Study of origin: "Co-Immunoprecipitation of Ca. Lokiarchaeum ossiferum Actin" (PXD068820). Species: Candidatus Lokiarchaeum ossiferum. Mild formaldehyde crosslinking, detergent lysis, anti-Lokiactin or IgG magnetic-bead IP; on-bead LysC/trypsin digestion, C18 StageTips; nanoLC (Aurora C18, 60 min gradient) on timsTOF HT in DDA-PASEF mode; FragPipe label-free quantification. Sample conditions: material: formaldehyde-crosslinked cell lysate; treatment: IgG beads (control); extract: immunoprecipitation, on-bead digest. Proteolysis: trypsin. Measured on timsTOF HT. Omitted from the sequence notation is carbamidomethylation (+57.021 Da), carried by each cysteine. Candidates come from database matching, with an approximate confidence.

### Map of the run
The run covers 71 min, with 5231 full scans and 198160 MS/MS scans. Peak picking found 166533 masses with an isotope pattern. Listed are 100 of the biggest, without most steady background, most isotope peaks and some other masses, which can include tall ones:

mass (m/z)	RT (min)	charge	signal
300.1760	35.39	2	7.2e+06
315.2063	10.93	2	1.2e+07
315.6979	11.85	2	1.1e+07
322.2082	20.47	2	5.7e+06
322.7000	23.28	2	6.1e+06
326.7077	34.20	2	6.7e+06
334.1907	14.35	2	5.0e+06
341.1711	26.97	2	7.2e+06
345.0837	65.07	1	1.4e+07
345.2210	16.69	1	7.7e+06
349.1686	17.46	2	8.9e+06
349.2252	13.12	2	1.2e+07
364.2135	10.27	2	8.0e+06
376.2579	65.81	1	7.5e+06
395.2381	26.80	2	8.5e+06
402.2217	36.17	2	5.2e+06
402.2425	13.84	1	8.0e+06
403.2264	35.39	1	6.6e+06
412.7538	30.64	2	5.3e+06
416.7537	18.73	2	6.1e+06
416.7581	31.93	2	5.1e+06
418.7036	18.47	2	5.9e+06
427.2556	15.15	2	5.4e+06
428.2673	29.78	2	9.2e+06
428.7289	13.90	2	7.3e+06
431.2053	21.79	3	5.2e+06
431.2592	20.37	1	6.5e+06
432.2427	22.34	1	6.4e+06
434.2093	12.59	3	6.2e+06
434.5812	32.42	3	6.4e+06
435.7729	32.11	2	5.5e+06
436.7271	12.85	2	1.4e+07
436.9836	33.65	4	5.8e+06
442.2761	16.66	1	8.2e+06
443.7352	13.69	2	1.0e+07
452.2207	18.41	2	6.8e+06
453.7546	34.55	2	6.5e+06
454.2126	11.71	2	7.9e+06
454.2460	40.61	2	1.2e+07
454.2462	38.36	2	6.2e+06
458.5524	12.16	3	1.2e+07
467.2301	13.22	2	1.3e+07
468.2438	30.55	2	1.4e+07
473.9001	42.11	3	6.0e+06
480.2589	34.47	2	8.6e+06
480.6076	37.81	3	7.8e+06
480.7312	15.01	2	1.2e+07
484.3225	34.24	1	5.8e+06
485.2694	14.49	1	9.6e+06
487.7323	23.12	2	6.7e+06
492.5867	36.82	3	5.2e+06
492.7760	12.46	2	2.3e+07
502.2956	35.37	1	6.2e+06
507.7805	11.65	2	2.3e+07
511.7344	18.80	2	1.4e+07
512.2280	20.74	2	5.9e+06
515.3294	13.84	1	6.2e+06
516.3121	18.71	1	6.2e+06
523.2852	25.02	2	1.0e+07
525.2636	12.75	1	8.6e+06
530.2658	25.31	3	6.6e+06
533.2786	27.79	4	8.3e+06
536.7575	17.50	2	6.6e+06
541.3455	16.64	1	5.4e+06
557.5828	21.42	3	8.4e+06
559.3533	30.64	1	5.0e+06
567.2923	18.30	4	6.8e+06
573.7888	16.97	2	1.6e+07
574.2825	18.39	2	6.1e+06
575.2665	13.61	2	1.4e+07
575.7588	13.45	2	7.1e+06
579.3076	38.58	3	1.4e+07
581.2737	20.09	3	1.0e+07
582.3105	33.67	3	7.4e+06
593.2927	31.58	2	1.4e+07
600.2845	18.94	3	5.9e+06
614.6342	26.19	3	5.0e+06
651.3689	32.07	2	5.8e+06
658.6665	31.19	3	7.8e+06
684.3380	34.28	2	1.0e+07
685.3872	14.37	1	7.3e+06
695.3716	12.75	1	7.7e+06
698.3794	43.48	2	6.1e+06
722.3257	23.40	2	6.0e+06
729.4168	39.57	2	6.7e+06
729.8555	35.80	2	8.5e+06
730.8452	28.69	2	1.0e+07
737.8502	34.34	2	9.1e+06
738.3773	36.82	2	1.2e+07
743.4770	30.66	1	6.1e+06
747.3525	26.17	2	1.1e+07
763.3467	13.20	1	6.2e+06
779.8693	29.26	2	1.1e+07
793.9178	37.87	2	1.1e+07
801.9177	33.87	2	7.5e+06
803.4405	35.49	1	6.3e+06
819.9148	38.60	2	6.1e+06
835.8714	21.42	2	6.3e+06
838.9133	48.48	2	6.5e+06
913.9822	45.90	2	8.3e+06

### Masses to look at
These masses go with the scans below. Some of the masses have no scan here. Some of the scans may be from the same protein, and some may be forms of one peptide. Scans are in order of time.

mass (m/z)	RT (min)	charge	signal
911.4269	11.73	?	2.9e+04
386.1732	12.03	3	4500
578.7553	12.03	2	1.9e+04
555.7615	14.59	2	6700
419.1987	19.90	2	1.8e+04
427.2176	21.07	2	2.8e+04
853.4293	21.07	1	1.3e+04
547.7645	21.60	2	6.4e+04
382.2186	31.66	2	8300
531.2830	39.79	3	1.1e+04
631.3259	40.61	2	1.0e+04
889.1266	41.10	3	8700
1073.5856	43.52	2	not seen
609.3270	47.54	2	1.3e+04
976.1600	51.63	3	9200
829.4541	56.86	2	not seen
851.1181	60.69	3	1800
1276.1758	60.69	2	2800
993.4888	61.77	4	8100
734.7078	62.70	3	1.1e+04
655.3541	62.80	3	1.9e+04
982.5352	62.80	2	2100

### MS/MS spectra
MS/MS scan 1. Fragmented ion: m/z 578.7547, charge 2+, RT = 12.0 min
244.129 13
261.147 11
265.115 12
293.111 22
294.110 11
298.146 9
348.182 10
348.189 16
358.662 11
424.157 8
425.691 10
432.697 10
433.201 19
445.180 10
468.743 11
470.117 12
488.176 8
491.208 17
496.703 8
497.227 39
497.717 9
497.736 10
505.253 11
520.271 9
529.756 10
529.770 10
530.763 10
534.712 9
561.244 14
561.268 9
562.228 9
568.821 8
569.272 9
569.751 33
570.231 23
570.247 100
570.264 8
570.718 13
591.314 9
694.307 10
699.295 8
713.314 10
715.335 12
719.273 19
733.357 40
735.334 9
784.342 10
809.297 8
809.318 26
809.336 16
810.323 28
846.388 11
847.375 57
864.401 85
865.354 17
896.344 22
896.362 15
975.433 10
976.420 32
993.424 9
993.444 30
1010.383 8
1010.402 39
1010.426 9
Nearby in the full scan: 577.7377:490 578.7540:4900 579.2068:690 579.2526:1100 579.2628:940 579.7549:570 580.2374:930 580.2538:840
Plausible peptides:
* YEMNRDSNK (0.99)
Source protein: Complement C3 (C3, Q2UVX4, Bos taurus), a common contaminant
Assigned peaks: 244.13 -> y2-NH3, 265.12 -> a2, 293.11 -> b2, 348.19 -> y3, 424.16 -> b3, 432.70 -> y7^2+, 496.70 -> b8-H2O^2+, 497.23 -> y8^2+, 569.75 -> parent-H2O^2+, 570.25 -> parent-NH3^2+, 694.31 -> b5, 715.34 -> y6-H2O, 733.36 -> y6, 809.32 -> b6, 846.39 -> y7-H2O, 847.38 -> y7-NH3, 864.40 -> y7, 896.36 -> b7, 975.43 -> y8-H2O, 976.42 -> y8-NH3, 993.44 -> y8, 1010.40 -> b8

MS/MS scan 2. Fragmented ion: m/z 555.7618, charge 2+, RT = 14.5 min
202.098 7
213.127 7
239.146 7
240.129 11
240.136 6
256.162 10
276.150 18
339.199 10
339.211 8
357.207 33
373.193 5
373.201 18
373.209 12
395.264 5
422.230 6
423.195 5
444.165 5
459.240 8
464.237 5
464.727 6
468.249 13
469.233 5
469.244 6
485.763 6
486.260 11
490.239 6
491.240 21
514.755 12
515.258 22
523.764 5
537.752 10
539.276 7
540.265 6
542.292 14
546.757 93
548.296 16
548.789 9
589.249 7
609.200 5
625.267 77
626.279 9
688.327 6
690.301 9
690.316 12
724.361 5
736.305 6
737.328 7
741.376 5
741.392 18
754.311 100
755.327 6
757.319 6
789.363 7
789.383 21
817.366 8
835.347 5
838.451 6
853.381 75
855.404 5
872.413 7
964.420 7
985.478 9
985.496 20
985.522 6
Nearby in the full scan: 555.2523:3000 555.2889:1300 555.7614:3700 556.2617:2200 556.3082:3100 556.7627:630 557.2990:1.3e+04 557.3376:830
Plausible peptides:
* EKVEAMM[Oxidation]EK (0.95)
* EKVEAM[Oxidation]MEK (0.05)
The peaks do not settle the modification site.
Source protein: OsmC family peroxiredoxin (NEF87_001101, A0ABY6HMS8)
Assigned peaks under the best match: 240.14 -> b2-H2O, 276.15 -> y2, 339.20 -> b3-H2O, 357.21 -> b3, 423.20 -> y3, 459.24 -> y8-CH4SO^2+, 468.25 -> b4-H2O, 469.23 -> b4-NH3, 486.26 -> b4, 491.24 -> y8^2+, 523.76 -> parent-CH4SO^2+, 539.28 -> b5-H2O, 540.27 -> b5-NH3, 546.76 -> parent-H2O^2+, 625.27 -> y5, 688.33 -> b6, 690.32 -> y6-CH4SO, 736.31 -> y6-H2O, 754.31 -> y6, 789.38 -> y7-CH4SO, 817.37 -> b7-H2O, 853.38 -> y7, 964.42 -> b8

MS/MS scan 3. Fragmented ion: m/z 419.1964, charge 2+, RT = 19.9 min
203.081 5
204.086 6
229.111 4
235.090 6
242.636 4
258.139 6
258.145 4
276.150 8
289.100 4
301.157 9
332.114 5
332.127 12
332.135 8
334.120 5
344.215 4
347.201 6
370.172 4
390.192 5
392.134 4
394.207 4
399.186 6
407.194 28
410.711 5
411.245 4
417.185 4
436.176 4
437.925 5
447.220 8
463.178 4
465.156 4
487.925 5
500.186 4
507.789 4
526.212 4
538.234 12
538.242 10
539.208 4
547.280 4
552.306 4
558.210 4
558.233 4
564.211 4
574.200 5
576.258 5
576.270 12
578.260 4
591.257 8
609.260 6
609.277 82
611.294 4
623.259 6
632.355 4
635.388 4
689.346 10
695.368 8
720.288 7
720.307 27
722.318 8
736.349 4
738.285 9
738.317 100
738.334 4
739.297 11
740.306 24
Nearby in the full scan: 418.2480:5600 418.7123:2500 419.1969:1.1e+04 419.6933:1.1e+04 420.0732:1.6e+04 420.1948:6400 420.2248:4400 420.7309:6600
Plausible peptides:
* VEAMMEK (0.99)
Source protein: OsmC family peroxiredoxin (NEF87_001101, A0ABY6HMS8)
Assigned peaks: 258.15 -> y2-H2O, 276.15 -> y2, 332.13 -> int. EAM, 407.19 -> y3, 538.23 -> y4, 591.26 -> y5-H2O, 609.28 -> y5, 720.31 -> y6-H2O, 738.32 -> y6

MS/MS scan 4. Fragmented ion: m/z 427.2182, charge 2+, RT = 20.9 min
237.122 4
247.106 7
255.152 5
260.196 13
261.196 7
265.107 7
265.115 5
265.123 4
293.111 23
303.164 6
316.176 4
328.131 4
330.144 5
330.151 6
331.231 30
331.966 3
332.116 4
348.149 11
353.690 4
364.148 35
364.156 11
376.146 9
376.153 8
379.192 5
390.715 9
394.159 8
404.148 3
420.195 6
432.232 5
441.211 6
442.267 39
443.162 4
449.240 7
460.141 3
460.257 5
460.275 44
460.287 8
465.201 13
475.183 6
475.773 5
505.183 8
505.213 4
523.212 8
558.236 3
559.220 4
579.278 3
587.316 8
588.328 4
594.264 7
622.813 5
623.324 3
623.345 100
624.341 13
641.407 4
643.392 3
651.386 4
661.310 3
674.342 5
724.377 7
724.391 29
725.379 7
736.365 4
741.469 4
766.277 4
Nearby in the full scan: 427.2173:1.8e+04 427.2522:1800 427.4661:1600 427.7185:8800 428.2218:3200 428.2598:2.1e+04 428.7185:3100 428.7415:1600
Plausible peptides:
* ETYEAIK (0.95)
Source protein: OsmC family peroxiredoxin (NEF87_001101, A0ABY6HMS8)
Assigned peaks: 260.20 -> y2, 293.11 -> int. YE, 303.16 -> y5-H2O^2+, 331.23 -> y3, 353.69 -> y6-H2O^2+, 364.15 -> int. YEA, 376.15 -> b3-H2O, 394.16 -> b3, 442.27 -> y4-H2O, 460.28 -> y4, 465.20 -> int. TYEA, 505.18 -> b4-H2O, 523.21 -> b4, 623.35 -> y5, 724.39 -> y6

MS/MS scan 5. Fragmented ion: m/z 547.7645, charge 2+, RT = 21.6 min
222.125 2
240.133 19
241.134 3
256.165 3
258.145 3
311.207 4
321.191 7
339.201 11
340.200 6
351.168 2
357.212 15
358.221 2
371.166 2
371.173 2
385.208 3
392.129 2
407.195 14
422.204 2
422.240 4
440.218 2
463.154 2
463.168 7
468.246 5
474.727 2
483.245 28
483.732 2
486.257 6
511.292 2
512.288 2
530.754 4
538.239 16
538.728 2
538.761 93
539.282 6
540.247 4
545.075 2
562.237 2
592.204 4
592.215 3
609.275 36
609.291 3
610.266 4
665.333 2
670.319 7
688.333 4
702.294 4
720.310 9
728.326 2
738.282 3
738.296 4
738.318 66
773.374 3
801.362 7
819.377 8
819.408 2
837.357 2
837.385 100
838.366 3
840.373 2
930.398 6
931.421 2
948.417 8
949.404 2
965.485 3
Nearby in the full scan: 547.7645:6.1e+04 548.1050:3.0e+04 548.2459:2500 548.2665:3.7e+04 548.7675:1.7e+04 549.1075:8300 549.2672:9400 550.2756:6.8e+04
Compared with scan 2, this peptide measures about 15.99 Da lighter. Recurring here: that scan's b3, b4 and b6. Shifted by that mass: that scan's b8 to 948.42, y3 to 407.20, y5 to 609.28, y6 to 738.32, y7 to 837.39.
Plausible peptides:
* EKVEAMMEK (0.99)
Source protein: OsmC family peroxiredoxin (NEF87_001101, A0ABY6HMS8)
Assigned peaks: 240.13 -> b2-H2O, 258.15 -> b2, 339.20 -> b3-H2O, 357.21 -> b3, 392.13 -> int. MME, 407.20 -> y3, 463.17 -> int. EAMM, 468.25 -> b4-H2O, 474.73 -> y8-NH3^2+, 483.25 -> y8^2+, 486.26 -> b4, 538.24 -> y4, 538.76 -> parent-H2O^2+, 539.28 -> b5-H2O, 609.28 -> y5, 670.32 -> b6-H2O, 688.33 -> b6, 720.31 -> y6-H2O, 738.32 -> y6, 801.36 -> b7-H2O, 819.38 -> b7, 837.39 -> y7, 930.40 -> b8-H2O, 948.42 -> b8, 965.49 -> y8

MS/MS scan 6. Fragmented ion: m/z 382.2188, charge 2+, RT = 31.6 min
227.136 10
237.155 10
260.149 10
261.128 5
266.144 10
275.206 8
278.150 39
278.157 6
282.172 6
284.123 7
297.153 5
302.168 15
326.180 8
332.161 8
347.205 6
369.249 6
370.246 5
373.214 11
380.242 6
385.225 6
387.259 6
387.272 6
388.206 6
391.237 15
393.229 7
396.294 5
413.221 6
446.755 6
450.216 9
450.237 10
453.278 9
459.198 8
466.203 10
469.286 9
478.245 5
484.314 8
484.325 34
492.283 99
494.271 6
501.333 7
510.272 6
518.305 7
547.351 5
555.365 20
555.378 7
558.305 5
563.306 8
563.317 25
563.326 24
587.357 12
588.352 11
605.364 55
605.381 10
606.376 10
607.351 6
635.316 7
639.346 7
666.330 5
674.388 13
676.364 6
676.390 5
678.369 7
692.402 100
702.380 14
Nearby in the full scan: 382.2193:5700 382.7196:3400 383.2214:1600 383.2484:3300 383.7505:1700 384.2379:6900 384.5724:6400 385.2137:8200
Plausible peptides:
* ASLTLMK (0.95)
Source protein: MoxR family ATPase (NEF87_004460, A0ABY6HXC1)
Assigned peaks: 261.13 -> y2-NH3, 278.15 -> y2, 302.17 -> int. SLT, 373.21 -> b4, 391.24 -> y3, 492.28 -> y4, 587.36 -> y5-H2O, 588.35 -> y5-NH3, 605.36 -> y5, 674.39 -> y6-H2O, 692.40 -> y6

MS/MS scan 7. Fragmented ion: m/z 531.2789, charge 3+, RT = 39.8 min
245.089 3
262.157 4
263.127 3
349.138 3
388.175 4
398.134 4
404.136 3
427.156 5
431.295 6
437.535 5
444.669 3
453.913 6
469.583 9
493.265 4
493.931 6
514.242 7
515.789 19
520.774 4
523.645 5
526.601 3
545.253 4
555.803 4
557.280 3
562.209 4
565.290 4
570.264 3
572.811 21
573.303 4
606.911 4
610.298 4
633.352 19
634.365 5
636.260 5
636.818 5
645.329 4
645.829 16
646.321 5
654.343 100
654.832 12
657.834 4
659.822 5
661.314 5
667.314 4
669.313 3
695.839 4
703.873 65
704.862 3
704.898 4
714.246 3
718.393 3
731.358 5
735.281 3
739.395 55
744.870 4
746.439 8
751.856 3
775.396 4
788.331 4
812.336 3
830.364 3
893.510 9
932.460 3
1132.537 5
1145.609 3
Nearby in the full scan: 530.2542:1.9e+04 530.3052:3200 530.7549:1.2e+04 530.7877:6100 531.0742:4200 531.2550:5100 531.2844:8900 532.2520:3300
Plausible peptides:
* [Carbamyl]-AAVYNHFISDGVKK (0.85)
Source protein: Complement C3 (C3, Q2UVX4, Bos taurus), a common contaminant
Assigned peaks: 431.30 -> y4, 469.58 -> y12^3+, 493.27 -> y13^3+, 514.24 -> int. VYNH, 515.79 -> y9^2+, 572.81 -> y10^2+, 633.35 -> y6, 645.33 -> y11-H2O^2+, 645.83 -> y11-NH3^2+, 654.34 -> y11^2+, 703.87 -> y12^2+, 739.40 -> y13^2+, 746.44 -> y7, 893.51 -> y8

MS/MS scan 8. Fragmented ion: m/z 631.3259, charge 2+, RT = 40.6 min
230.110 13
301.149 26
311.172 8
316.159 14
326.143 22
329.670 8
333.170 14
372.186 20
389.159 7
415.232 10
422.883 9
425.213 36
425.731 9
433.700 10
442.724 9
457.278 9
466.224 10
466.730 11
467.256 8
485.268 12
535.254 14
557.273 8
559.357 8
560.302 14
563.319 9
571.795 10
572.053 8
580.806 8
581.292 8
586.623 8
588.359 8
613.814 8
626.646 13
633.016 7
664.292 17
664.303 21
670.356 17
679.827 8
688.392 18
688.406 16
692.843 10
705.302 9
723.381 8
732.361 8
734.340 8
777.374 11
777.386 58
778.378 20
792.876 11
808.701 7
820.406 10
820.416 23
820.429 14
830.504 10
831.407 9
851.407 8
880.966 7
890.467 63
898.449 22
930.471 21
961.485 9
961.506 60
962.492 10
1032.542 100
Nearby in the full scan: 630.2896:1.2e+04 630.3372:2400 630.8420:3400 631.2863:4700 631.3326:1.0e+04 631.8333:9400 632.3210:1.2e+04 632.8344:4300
Plausible peptides:
* TQAALLEAMGEK (0.99)
Source protein: MoxR family ATPase (NEF87_004460, A0ABY6HXC1)
Assigned peaks: 230.11 -> b2, 301.15 -> b3, 372.19 -> b4, 457.28 -> a5, 467.26 -> b5-H2O, 485.27 -> b5, 535.25 -> y5, 571.80 -> y11-H2O^2+, 580.81 -> y11^2+, 664.29 -> y6, 777.39 -> y7, 890.47 -> y8, 961.51 -> y9, 1032.54 -> y10

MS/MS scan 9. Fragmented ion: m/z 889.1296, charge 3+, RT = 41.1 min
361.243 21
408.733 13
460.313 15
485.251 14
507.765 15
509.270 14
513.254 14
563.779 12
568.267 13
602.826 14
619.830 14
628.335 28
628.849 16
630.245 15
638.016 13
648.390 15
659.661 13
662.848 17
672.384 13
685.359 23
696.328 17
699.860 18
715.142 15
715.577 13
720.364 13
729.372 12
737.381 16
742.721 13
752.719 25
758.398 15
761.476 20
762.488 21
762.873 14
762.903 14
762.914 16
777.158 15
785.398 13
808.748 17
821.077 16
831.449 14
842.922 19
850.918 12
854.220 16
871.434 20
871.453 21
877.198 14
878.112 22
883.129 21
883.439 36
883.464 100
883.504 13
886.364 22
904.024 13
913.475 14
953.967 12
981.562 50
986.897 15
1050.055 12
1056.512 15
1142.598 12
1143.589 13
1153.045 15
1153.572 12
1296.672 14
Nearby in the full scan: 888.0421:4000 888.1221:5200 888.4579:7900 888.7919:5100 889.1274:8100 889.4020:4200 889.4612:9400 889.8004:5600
Plausible peptides:
* KQVLSNENTQLNSNNGYLSTVTIK (0.90)
Source protein: Complement C3 (C3, Q2UVX4, Bos taurus), a common contaminant
Assigned peaks: 361.24 -> y3, 460.31 -> y4, 507.77 -> b9^2+, 619.83 -> b11-NH3^2+, 628.34 -> b11^2+, 648.39 -> y6, 685.36 -> b12^2+, 720.36 -> b13-NH3^2+, 761.48 -> y7, 842.92 -> b15^2+, 871.43 -> b16^2+, 883.13 -> parent-H2O^3+, 883.46 -> parent-NH3^3+, 913.48 -> b8, 981.56 -> y9, 1296.67 -> y12

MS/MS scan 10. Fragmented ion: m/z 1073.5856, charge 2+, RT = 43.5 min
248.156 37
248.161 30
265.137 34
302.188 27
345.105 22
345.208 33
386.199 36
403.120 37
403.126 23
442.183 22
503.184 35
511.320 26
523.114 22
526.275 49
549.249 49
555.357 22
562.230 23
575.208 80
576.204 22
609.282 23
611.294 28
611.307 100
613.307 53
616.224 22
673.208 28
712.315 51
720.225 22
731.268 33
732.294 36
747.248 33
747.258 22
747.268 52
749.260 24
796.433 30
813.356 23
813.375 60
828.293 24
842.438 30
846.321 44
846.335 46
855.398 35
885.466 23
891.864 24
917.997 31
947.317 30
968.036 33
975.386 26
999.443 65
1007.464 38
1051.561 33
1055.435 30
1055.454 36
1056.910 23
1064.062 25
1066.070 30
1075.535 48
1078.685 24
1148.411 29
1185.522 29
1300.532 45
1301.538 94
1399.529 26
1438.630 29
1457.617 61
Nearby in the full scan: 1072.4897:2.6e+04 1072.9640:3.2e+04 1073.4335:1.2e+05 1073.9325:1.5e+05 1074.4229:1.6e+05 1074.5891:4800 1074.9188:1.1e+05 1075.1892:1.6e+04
Plausible peptides:
* VLTHCPIITNINGASPITPK (0.60)
Source protein: OsmC family peroxiredoxin (NEF87_001101, A0ABY6HMS8), if the peptide is right
Assigned peaks: 345.21 -> y3, 555.36 -> y5, 611.29 -> b5

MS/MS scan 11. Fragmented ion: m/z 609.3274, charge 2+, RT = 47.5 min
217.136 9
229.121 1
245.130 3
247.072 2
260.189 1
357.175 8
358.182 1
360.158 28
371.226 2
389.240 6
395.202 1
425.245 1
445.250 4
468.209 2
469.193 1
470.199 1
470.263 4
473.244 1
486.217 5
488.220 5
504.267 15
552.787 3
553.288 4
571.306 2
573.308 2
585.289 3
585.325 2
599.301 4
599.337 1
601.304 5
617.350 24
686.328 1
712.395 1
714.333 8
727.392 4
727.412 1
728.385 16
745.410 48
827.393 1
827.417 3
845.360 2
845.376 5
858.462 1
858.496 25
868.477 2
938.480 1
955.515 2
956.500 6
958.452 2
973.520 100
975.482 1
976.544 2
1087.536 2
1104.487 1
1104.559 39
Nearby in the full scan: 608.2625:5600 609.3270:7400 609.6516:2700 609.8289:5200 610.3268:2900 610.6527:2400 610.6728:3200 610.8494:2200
Plausible peptides:
* IMDIQIDELK (0.99)
Source protein: OsmC family peroxiredoxin (NEF87_001101, A0ABY6HMS8)
Assigned peaks: 217.14 -> a2, 245.13 -> b2, 357.18 -> int. DIQ, 360.16 -> b3, 371.23 -> y3-H2O, 389.24 -> y3, 445.25 -> a4, 470.26 -> int. DIQI, 473.24 -> b4, 486.22 -> int. QIDE, 488.22 -> int. MDIQ, 504.27 -> y4, 552.79 -> y9^2+, 573.31 -> a5, 599.34 -> y5-H2O, 601.30 -> b5, 617.35 -> y5, 727.39 -> y6-H2O, 728.39 -> y6-NH3, 745.41 -> y6, 858.50 -> y7, 955.52 -> y8-H2O, 956.50 -> y8-NH3, 958.45 -> b8, 973.52 -> y8, 1087.54 -> y9-NH3, 1104.56 -> y9

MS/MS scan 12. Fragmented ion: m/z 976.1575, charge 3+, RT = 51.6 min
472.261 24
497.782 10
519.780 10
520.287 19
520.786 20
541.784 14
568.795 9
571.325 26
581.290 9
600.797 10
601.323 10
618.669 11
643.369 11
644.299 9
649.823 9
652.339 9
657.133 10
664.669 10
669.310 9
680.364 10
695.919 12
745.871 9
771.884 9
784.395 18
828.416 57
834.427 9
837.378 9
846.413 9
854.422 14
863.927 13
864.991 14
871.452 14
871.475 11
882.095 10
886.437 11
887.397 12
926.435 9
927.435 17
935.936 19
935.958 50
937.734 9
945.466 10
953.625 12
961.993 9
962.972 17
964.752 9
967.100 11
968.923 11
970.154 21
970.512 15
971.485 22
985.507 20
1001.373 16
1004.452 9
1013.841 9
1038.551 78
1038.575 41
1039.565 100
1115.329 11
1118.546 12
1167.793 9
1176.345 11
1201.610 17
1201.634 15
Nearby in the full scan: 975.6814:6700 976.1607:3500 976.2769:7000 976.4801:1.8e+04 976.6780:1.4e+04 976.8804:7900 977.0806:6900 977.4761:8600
Plausible peptides:
* PFQVVATQNPVEQEGTYPLPEAQLDR (0.90)
Source protein: MoxR family ATPase (NEF87_004460, A0ABY6HXC1)
Assigned peaks: 472.26 -> b4, 519.78 -> y9^2+, 571.33 -> b5, 601.32 -> y10^2+, 828.42 -> y7, 871.48 -> b8, 962.97 -> y17-NH3^2+, 970.15 -> parent-H2O^3+, 971.49 -> y17^2+, 985.51 -> b9, 1038.55 -> y9, 1201.61 -> y10

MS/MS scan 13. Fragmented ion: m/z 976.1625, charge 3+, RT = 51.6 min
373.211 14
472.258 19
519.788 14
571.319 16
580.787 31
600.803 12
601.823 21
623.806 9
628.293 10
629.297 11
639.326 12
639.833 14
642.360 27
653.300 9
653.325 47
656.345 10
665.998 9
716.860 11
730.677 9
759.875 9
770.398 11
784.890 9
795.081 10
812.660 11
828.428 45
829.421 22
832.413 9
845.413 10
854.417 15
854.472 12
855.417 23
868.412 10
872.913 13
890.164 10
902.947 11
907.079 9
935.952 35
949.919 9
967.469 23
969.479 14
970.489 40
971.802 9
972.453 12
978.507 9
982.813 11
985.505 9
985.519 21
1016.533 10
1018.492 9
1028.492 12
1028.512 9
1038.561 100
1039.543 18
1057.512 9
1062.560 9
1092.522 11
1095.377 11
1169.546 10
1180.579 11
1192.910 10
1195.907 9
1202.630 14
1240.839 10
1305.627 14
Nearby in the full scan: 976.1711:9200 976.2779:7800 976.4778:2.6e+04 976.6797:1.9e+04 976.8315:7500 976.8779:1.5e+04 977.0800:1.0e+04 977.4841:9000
The same precursor as scan 12 and at about the same time. Recurring here: scan 12's b4, b5, b9, y7, y9 and y9^2+.
Plausible peptides:
* PFQVVATQNPVEQEGTYPLPEAQLDR (0.90)
Source protein: MoxR family ATPase (NEF87_004460, A0ABY6HXC1)
Assigned peaks: 472.26 -> b4, 519.79 -> y9^2+, 571.32 -> b5, 642.36 -> b6, 828.43 -> y7, 970.49 -> parent-NH3^3+, 985.51 -> b9, 1028.51 -> y18^2+, 1038.56 -> y9, 1092.52 -> y19^2+

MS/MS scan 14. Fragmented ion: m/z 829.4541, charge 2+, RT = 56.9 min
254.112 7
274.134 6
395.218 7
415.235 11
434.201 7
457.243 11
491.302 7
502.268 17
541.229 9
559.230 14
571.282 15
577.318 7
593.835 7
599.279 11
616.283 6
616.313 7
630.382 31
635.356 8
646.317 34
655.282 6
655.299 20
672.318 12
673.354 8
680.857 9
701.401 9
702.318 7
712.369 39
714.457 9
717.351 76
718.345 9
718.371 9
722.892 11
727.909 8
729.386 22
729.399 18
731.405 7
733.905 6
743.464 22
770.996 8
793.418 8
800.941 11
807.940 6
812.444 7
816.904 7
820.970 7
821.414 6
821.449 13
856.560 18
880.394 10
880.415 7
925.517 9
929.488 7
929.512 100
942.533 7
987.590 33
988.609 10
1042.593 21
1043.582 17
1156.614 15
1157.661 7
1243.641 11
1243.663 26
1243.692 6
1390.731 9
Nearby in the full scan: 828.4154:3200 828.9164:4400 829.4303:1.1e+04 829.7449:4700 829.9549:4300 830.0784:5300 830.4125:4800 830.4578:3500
Plausible peptides:
* GPLFSNIVLADEINR (0.99)
Source protein: MoxR family ATPase (NEF87_004460, A0ABY6HXC1)
Assigned peaks: 415.24 -> b4, 502.27 -> b5, 599.28 -> b6-NH3, 616.31 -> b6, 646.32 -> y5, 701.40 -> a7, 712.37 -> b7-NH3, 717.35 -> y6, 729.40 -> b7, 800.94 -> y14^2+, 929.51 -> y8, 1042.59 -> y9, 1156.61 -> y10, 1243.66 -> y11, 1390.73 -> y12

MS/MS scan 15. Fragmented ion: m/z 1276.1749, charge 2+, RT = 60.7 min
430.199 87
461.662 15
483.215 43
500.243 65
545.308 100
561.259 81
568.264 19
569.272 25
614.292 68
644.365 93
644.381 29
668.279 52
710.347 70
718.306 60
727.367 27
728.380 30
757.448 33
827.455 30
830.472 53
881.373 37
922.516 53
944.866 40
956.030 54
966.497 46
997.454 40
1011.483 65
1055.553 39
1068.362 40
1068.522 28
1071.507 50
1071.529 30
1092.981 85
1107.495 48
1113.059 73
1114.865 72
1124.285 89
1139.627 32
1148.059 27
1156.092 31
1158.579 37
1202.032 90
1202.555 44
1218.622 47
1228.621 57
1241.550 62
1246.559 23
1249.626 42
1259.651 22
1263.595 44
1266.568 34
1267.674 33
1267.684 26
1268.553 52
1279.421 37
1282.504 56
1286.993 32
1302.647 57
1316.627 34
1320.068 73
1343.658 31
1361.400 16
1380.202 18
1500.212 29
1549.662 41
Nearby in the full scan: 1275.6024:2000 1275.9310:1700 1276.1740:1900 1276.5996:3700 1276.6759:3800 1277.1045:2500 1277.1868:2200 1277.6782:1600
Plausible peptides:
* QLSGNNIVIDPVTNAEEIVELQR (0.90)
Source protein: MoxR family ATPase (NEF87_004460, A0ABY6HXC1)
Assigned peaks: 483.22 -> b5-NH3, 500.24 -> b5, 545.31 -> y4, 614.29 -> b6, 644.37 -> y5, 710.35 -> b7-NH3, 727.37 -> b7, 757.45 -> y6, 922.52 -> b9-NH3, 1267.67 -> parent-NH3^2+

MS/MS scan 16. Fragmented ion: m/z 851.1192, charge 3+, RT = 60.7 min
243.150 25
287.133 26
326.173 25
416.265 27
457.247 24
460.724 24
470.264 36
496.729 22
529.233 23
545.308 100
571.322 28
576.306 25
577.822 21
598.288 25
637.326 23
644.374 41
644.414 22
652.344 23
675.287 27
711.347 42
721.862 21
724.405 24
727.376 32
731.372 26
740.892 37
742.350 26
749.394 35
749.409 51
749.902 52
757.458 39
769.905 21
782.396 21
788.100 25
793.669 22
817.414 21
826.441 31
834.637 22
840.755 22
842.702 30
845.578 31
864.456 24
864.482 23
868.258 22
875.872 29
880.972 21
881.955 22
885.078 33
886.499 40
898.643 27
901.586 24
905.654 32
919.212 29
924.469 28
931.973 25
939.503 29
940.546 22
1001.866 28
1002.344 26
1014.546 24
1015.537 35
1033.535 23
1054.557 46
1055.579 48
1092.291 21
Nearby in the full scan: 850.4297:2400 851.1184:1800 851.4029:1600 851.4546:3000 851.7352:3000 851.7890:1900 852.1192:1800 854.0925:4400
The same neutral mass as scan 15, at another charge and at about the same time. The peaks in common include that scan's b7, y4, y5 and y6.
Plausible peptides:
* QLSGNNIVIDPVTNAEEIVELQR (0.90)
Source protein: MoxR family ATPase (NEF87_004460, A0ABY6HXC1)
Assigned peaks: 287.13 -> int. TNA, 326.17 -> int. IDP, 416.27 -> y3, 470.26 -> int. VELQ, 545.31 -> y4, 644.37 -> y5, 727.38 -> b7, 740.89 -> y13-NH3^2+, 749.39 -> y13^2+, 749.90 -> y13^2+ 13C, 757.46 -> y6, 826.44 -> b8, 886.50 -> y7, 1015.54 -> y8, 1054.56 -> b10

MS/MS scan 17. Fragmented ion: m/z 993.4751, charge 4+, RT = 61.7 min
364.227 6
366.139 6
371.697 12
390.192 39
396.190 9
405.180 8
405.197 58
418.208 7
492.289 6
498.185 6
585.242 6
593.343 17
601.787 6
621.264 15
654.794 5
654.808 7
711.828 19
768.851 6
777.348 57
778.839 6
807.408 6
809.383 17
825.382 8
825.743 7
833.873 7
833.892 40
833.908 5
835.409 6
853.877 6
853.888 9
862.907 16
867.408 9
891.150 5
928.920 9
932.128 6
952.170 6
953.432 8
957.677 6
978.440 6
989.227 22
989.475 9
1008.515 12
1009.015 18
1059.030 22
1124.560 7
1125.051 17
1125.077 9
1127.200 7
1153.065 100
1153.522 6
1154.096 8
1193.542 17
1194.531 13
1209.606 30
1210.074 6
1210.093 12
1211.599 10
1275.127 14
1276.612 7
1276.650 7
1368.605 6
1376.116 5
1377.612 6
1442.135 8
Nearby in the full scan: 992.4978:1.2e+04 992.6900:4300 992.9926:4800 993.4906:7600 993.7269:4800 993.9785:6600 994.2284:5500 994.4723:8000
Plausible peptides: none found

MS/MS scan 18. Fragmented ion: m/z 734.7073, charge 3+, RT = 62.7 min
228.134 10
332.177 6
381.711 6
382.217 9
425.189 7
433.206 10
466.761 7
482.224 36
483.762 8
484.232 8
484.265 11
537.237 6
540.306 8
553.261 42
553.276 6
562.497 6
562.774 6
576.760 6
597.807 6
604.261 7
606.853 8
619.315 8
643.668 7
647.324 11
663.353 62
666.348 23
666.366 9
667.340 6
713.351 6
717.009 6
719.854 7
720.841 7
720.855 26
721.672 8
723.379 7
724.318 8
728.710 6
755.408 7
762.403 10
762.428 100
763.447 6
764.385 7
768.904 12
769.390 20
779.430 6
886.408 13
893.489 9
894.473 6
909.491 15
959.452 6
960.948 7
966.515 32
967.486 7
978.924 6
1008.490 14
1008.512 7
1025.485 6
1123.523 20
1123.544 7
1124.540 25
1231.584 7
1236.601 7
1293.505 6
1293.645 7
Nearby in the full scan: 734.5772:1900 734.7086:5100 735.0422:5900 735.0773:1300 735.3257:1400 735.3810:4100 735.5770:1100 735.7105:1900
Plausible peptides:
* GHINLGAVFGLDDNLLAGYDK (0.99)
Source protein: OsmC family peroxiredoxin (NEF87_001101, A0ABY6HMS8)
Assigned peaks: 228.13 -> int. IN, 332.18 -> b7^2+, 381.71 -> b8^2+, 433.21 -> int. FGLD, 482.22 -> y4, 483.76 -> b10^2+, 540.31 -> b11^2+, 553.26 -> y5, 597.81 -> b12^2+, 647.32 -> y12^2+, 663.35 -> b7, 666.35 -> y6, 720.86 -> y13^2+, 728.71 -> parent-H2O^3+, 762.40 -> y7-NH3, 762.43 -> b8, 768.90 -> b15^2+, 779.43 -> y7, 893.49 -> y8, 909.49 -> b9, 966.52 -> b10, 1008.49 -> y9, 1123.52 -> y10, 1236.60 -> y11, 1293.65 -> y12

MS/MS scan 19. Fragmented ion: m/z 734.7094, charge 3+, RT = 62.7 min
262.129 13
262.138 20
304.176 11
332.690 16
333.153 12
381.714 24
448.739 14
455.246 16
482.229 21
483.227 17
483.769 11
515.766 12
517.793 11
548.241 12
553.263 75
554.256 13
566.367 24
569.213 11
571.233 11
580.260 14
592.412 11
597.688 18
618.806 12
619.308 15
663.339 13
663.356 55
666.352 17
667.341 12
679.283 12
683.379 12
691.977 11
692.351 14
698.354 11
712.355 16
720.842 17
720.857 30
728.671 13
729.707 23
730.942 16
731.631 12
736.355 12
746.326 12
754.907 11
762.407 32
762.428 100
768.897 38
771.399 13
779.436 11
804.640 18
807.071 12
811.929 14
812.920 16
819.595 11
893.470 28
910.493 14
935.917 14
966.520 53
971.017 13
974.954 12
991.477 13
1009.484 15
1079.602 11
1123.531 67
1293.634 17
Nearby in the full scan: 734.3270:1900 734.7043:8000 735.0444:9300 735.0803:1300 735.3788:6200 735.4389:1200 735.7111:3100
Same precursor as scan 18 and at about the same time. Recurring here: scan 18's y4, y5, y6, y7, y8, y10, y12 and y13^2+.
Plausible peptides:
* GHINLGAVFGLDDNLLAGYDK (0.99)
Source protein: OsmC family peroxiredoxin (NEF87_001101, A0ABY6HMS8)
Assigned peaks: 262.14 -> y2, 381.71 -> b8^2+, 455.25 -> b9^2+, 482.23 -> y4, 483.77 -> b10^2+, 553.26 -> y5, 618.81 -> y11^2+, 619.31 -> y11^2+ 13C, 663.36 -> b7, 666.35 -> y6, 712.36 -> b14^2+, 720.86 -> y13^2+, 762.41 -> y7-NH3, 762.43 -> b8, 768.90 -> b15^2+, 779.44 -> y7, 893.47 -> y8, 966.52 -> b10, 991.48 -> y9-NH3, 1079.60 -> b11, 1123.53 -> y10, 1293.63 -> y12

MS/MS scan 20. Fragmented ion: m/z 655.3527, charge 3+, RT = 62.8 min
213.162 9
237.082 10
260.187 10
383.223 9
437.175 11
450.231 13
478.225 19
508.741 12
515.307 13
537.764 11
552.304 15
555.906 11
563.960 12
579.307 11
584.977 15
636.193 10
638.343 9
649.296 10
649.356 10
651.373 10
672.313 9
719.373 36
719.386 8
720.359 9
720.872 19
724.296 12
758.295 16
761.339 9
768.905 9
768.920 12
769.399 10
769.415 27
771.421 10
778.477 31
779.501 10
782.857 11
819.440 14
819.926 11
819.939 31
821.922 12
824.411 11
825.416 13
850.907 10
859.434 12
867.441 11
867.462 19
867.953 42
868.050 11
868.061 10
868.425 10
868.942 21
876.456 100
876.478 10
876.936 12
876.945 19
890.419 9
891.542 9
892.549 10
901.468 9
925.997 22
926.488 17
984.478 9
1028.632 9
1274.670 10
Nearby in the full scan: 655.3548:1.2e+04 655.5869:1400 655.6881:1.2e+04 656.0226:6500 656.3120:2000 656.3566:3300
Plausible peptides:
* LVNTVYMDHIILEYIK (0.99)
Source protein: MoxR family ATPase (NEF87_004460, A0ABY6HXC1)
Assigned peaks: 213.16 -> b2, 552.30 -> y4, 649.36 -> parent-H2O^3+, 719.37 -> y11^2+, 768.91 -> y12^2+, 778.48 -> y6, 819.44 -> y13^2+, 867.44 -> y14-H2O^2+, 867.95 -> y14-NH3^2+, 876.46 -> y14^2+, 891.54 -> y7, 926.00 -> y15^2+, 1028.63 -> y8, 1274.67 -> y10

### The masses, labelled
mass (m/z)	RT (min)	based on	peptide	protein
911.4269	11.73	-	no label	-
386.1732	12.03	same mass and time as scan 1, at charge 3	YEMNRDSNK	C3 of Bos taurus, a contaminant
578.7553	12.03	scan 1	YEMNRDSNK	C3 of Bos taurus, a contaminant
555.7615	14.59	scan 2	EKVEAMM[Oxidation]EK (site uncertain)	OsmC family peroxiredoxin (A0ABY6HMS8)
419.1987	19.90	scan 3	VEAMMEK	OsmC family peroxiredoxin (A0ABY6HMS8)
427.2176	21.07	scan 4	ETYEAIK	OsmC family peroxiredoxin (A0ABY6HMS8)
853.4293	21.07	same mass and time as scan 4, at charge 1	ETYEAIK	OsmC family peroxiredoxin (A0ABY6HMS8)
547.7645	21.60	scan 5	EKVEAMMEK	OsmC family peroxiredoxin (A0ABY6HMS8)
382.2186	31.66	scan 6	ASLTLMK	MoxR family ATPase (A0ABY6HXC1)
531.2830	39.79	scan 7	[Carbamyl]-AAVYNHFISDGVKK	C3 of Bos taurus, a contaminant
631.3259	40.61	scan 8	TQAALLEAMGEK	MoxR family ATPase (A0ABY6HXC1)
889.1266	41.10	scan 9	KQVLSNENTQLNSNNGYLSTVTIK	C3 of Bos taurus, a contaminant
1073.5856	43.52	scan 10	VLTHCPIITNINGASPITPK (uncertain)	OsmC family peroxiredoxin (A0ABY6HMS8), if the peptide is right
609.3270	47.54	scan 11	IMDIQIDELK	OsmC family peroxiredoxin (A0ABY6HMS8)
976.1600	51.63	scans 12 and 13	PFQVVATQNPVEQEGTYPLPEAQLDR	MoxR family ATPase (A0ABY6HXC1)
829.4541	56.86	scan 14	GPLFSNIVLADEINR	MoxR family ATPase (A0ABY6HXC1)
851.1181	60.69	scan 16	QLSGNNIVIDPVTNAEEIVELQR	MoxR family ATPase (A0ABY6HXC1)
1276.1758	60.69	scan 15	QLSGNNIVIDPVTNAEEIVELQR	MoxR family ATPase (A0ABY6HXC1)
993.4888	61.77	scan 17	no label	-
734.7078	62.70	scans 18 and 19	GHINLGAVFGLDDNLLAGYDK	OsmC family peroxiredoxin (A0ABY6HMS8)
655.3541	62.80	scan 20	LVNTVYMDHIILEYIK	MoxR family ATPase (A0ABY6HXC1)
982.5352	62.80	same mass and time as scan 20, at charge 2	LVNTVYMDHIILEYIK	MoxR family ATPase (A0ABY6HXC1)

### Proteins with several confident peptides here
- Scans 1, 7 and 9: 3 peptides of Complement C3 (C3, Q2UVX4, Bos taurus), a common contaminant. These scans cover residues 66-89, 913-926 and 1431-1439 of its 1661 residues.
- Scans 2, 3, 4, 5, 11, 18 and 19: 5 peptides of OsmC family peroxiredoxin (NEF87_001101, A0ABY6HMS8). These scans cover residues 9-15, 88-97, 102-122 and 136-144 of its 171 residues. Scan 10 may belong here too.
- Scans 6, 8, 12, 13, 14, 15, 16 and 20: 6 peptides of MoxR family ATPase (NEF87_004460, A0ABY6HXC1). These scans cover residues 105-119, 124-135, 149-174, 196-234 and 254-260 of its 319 residues.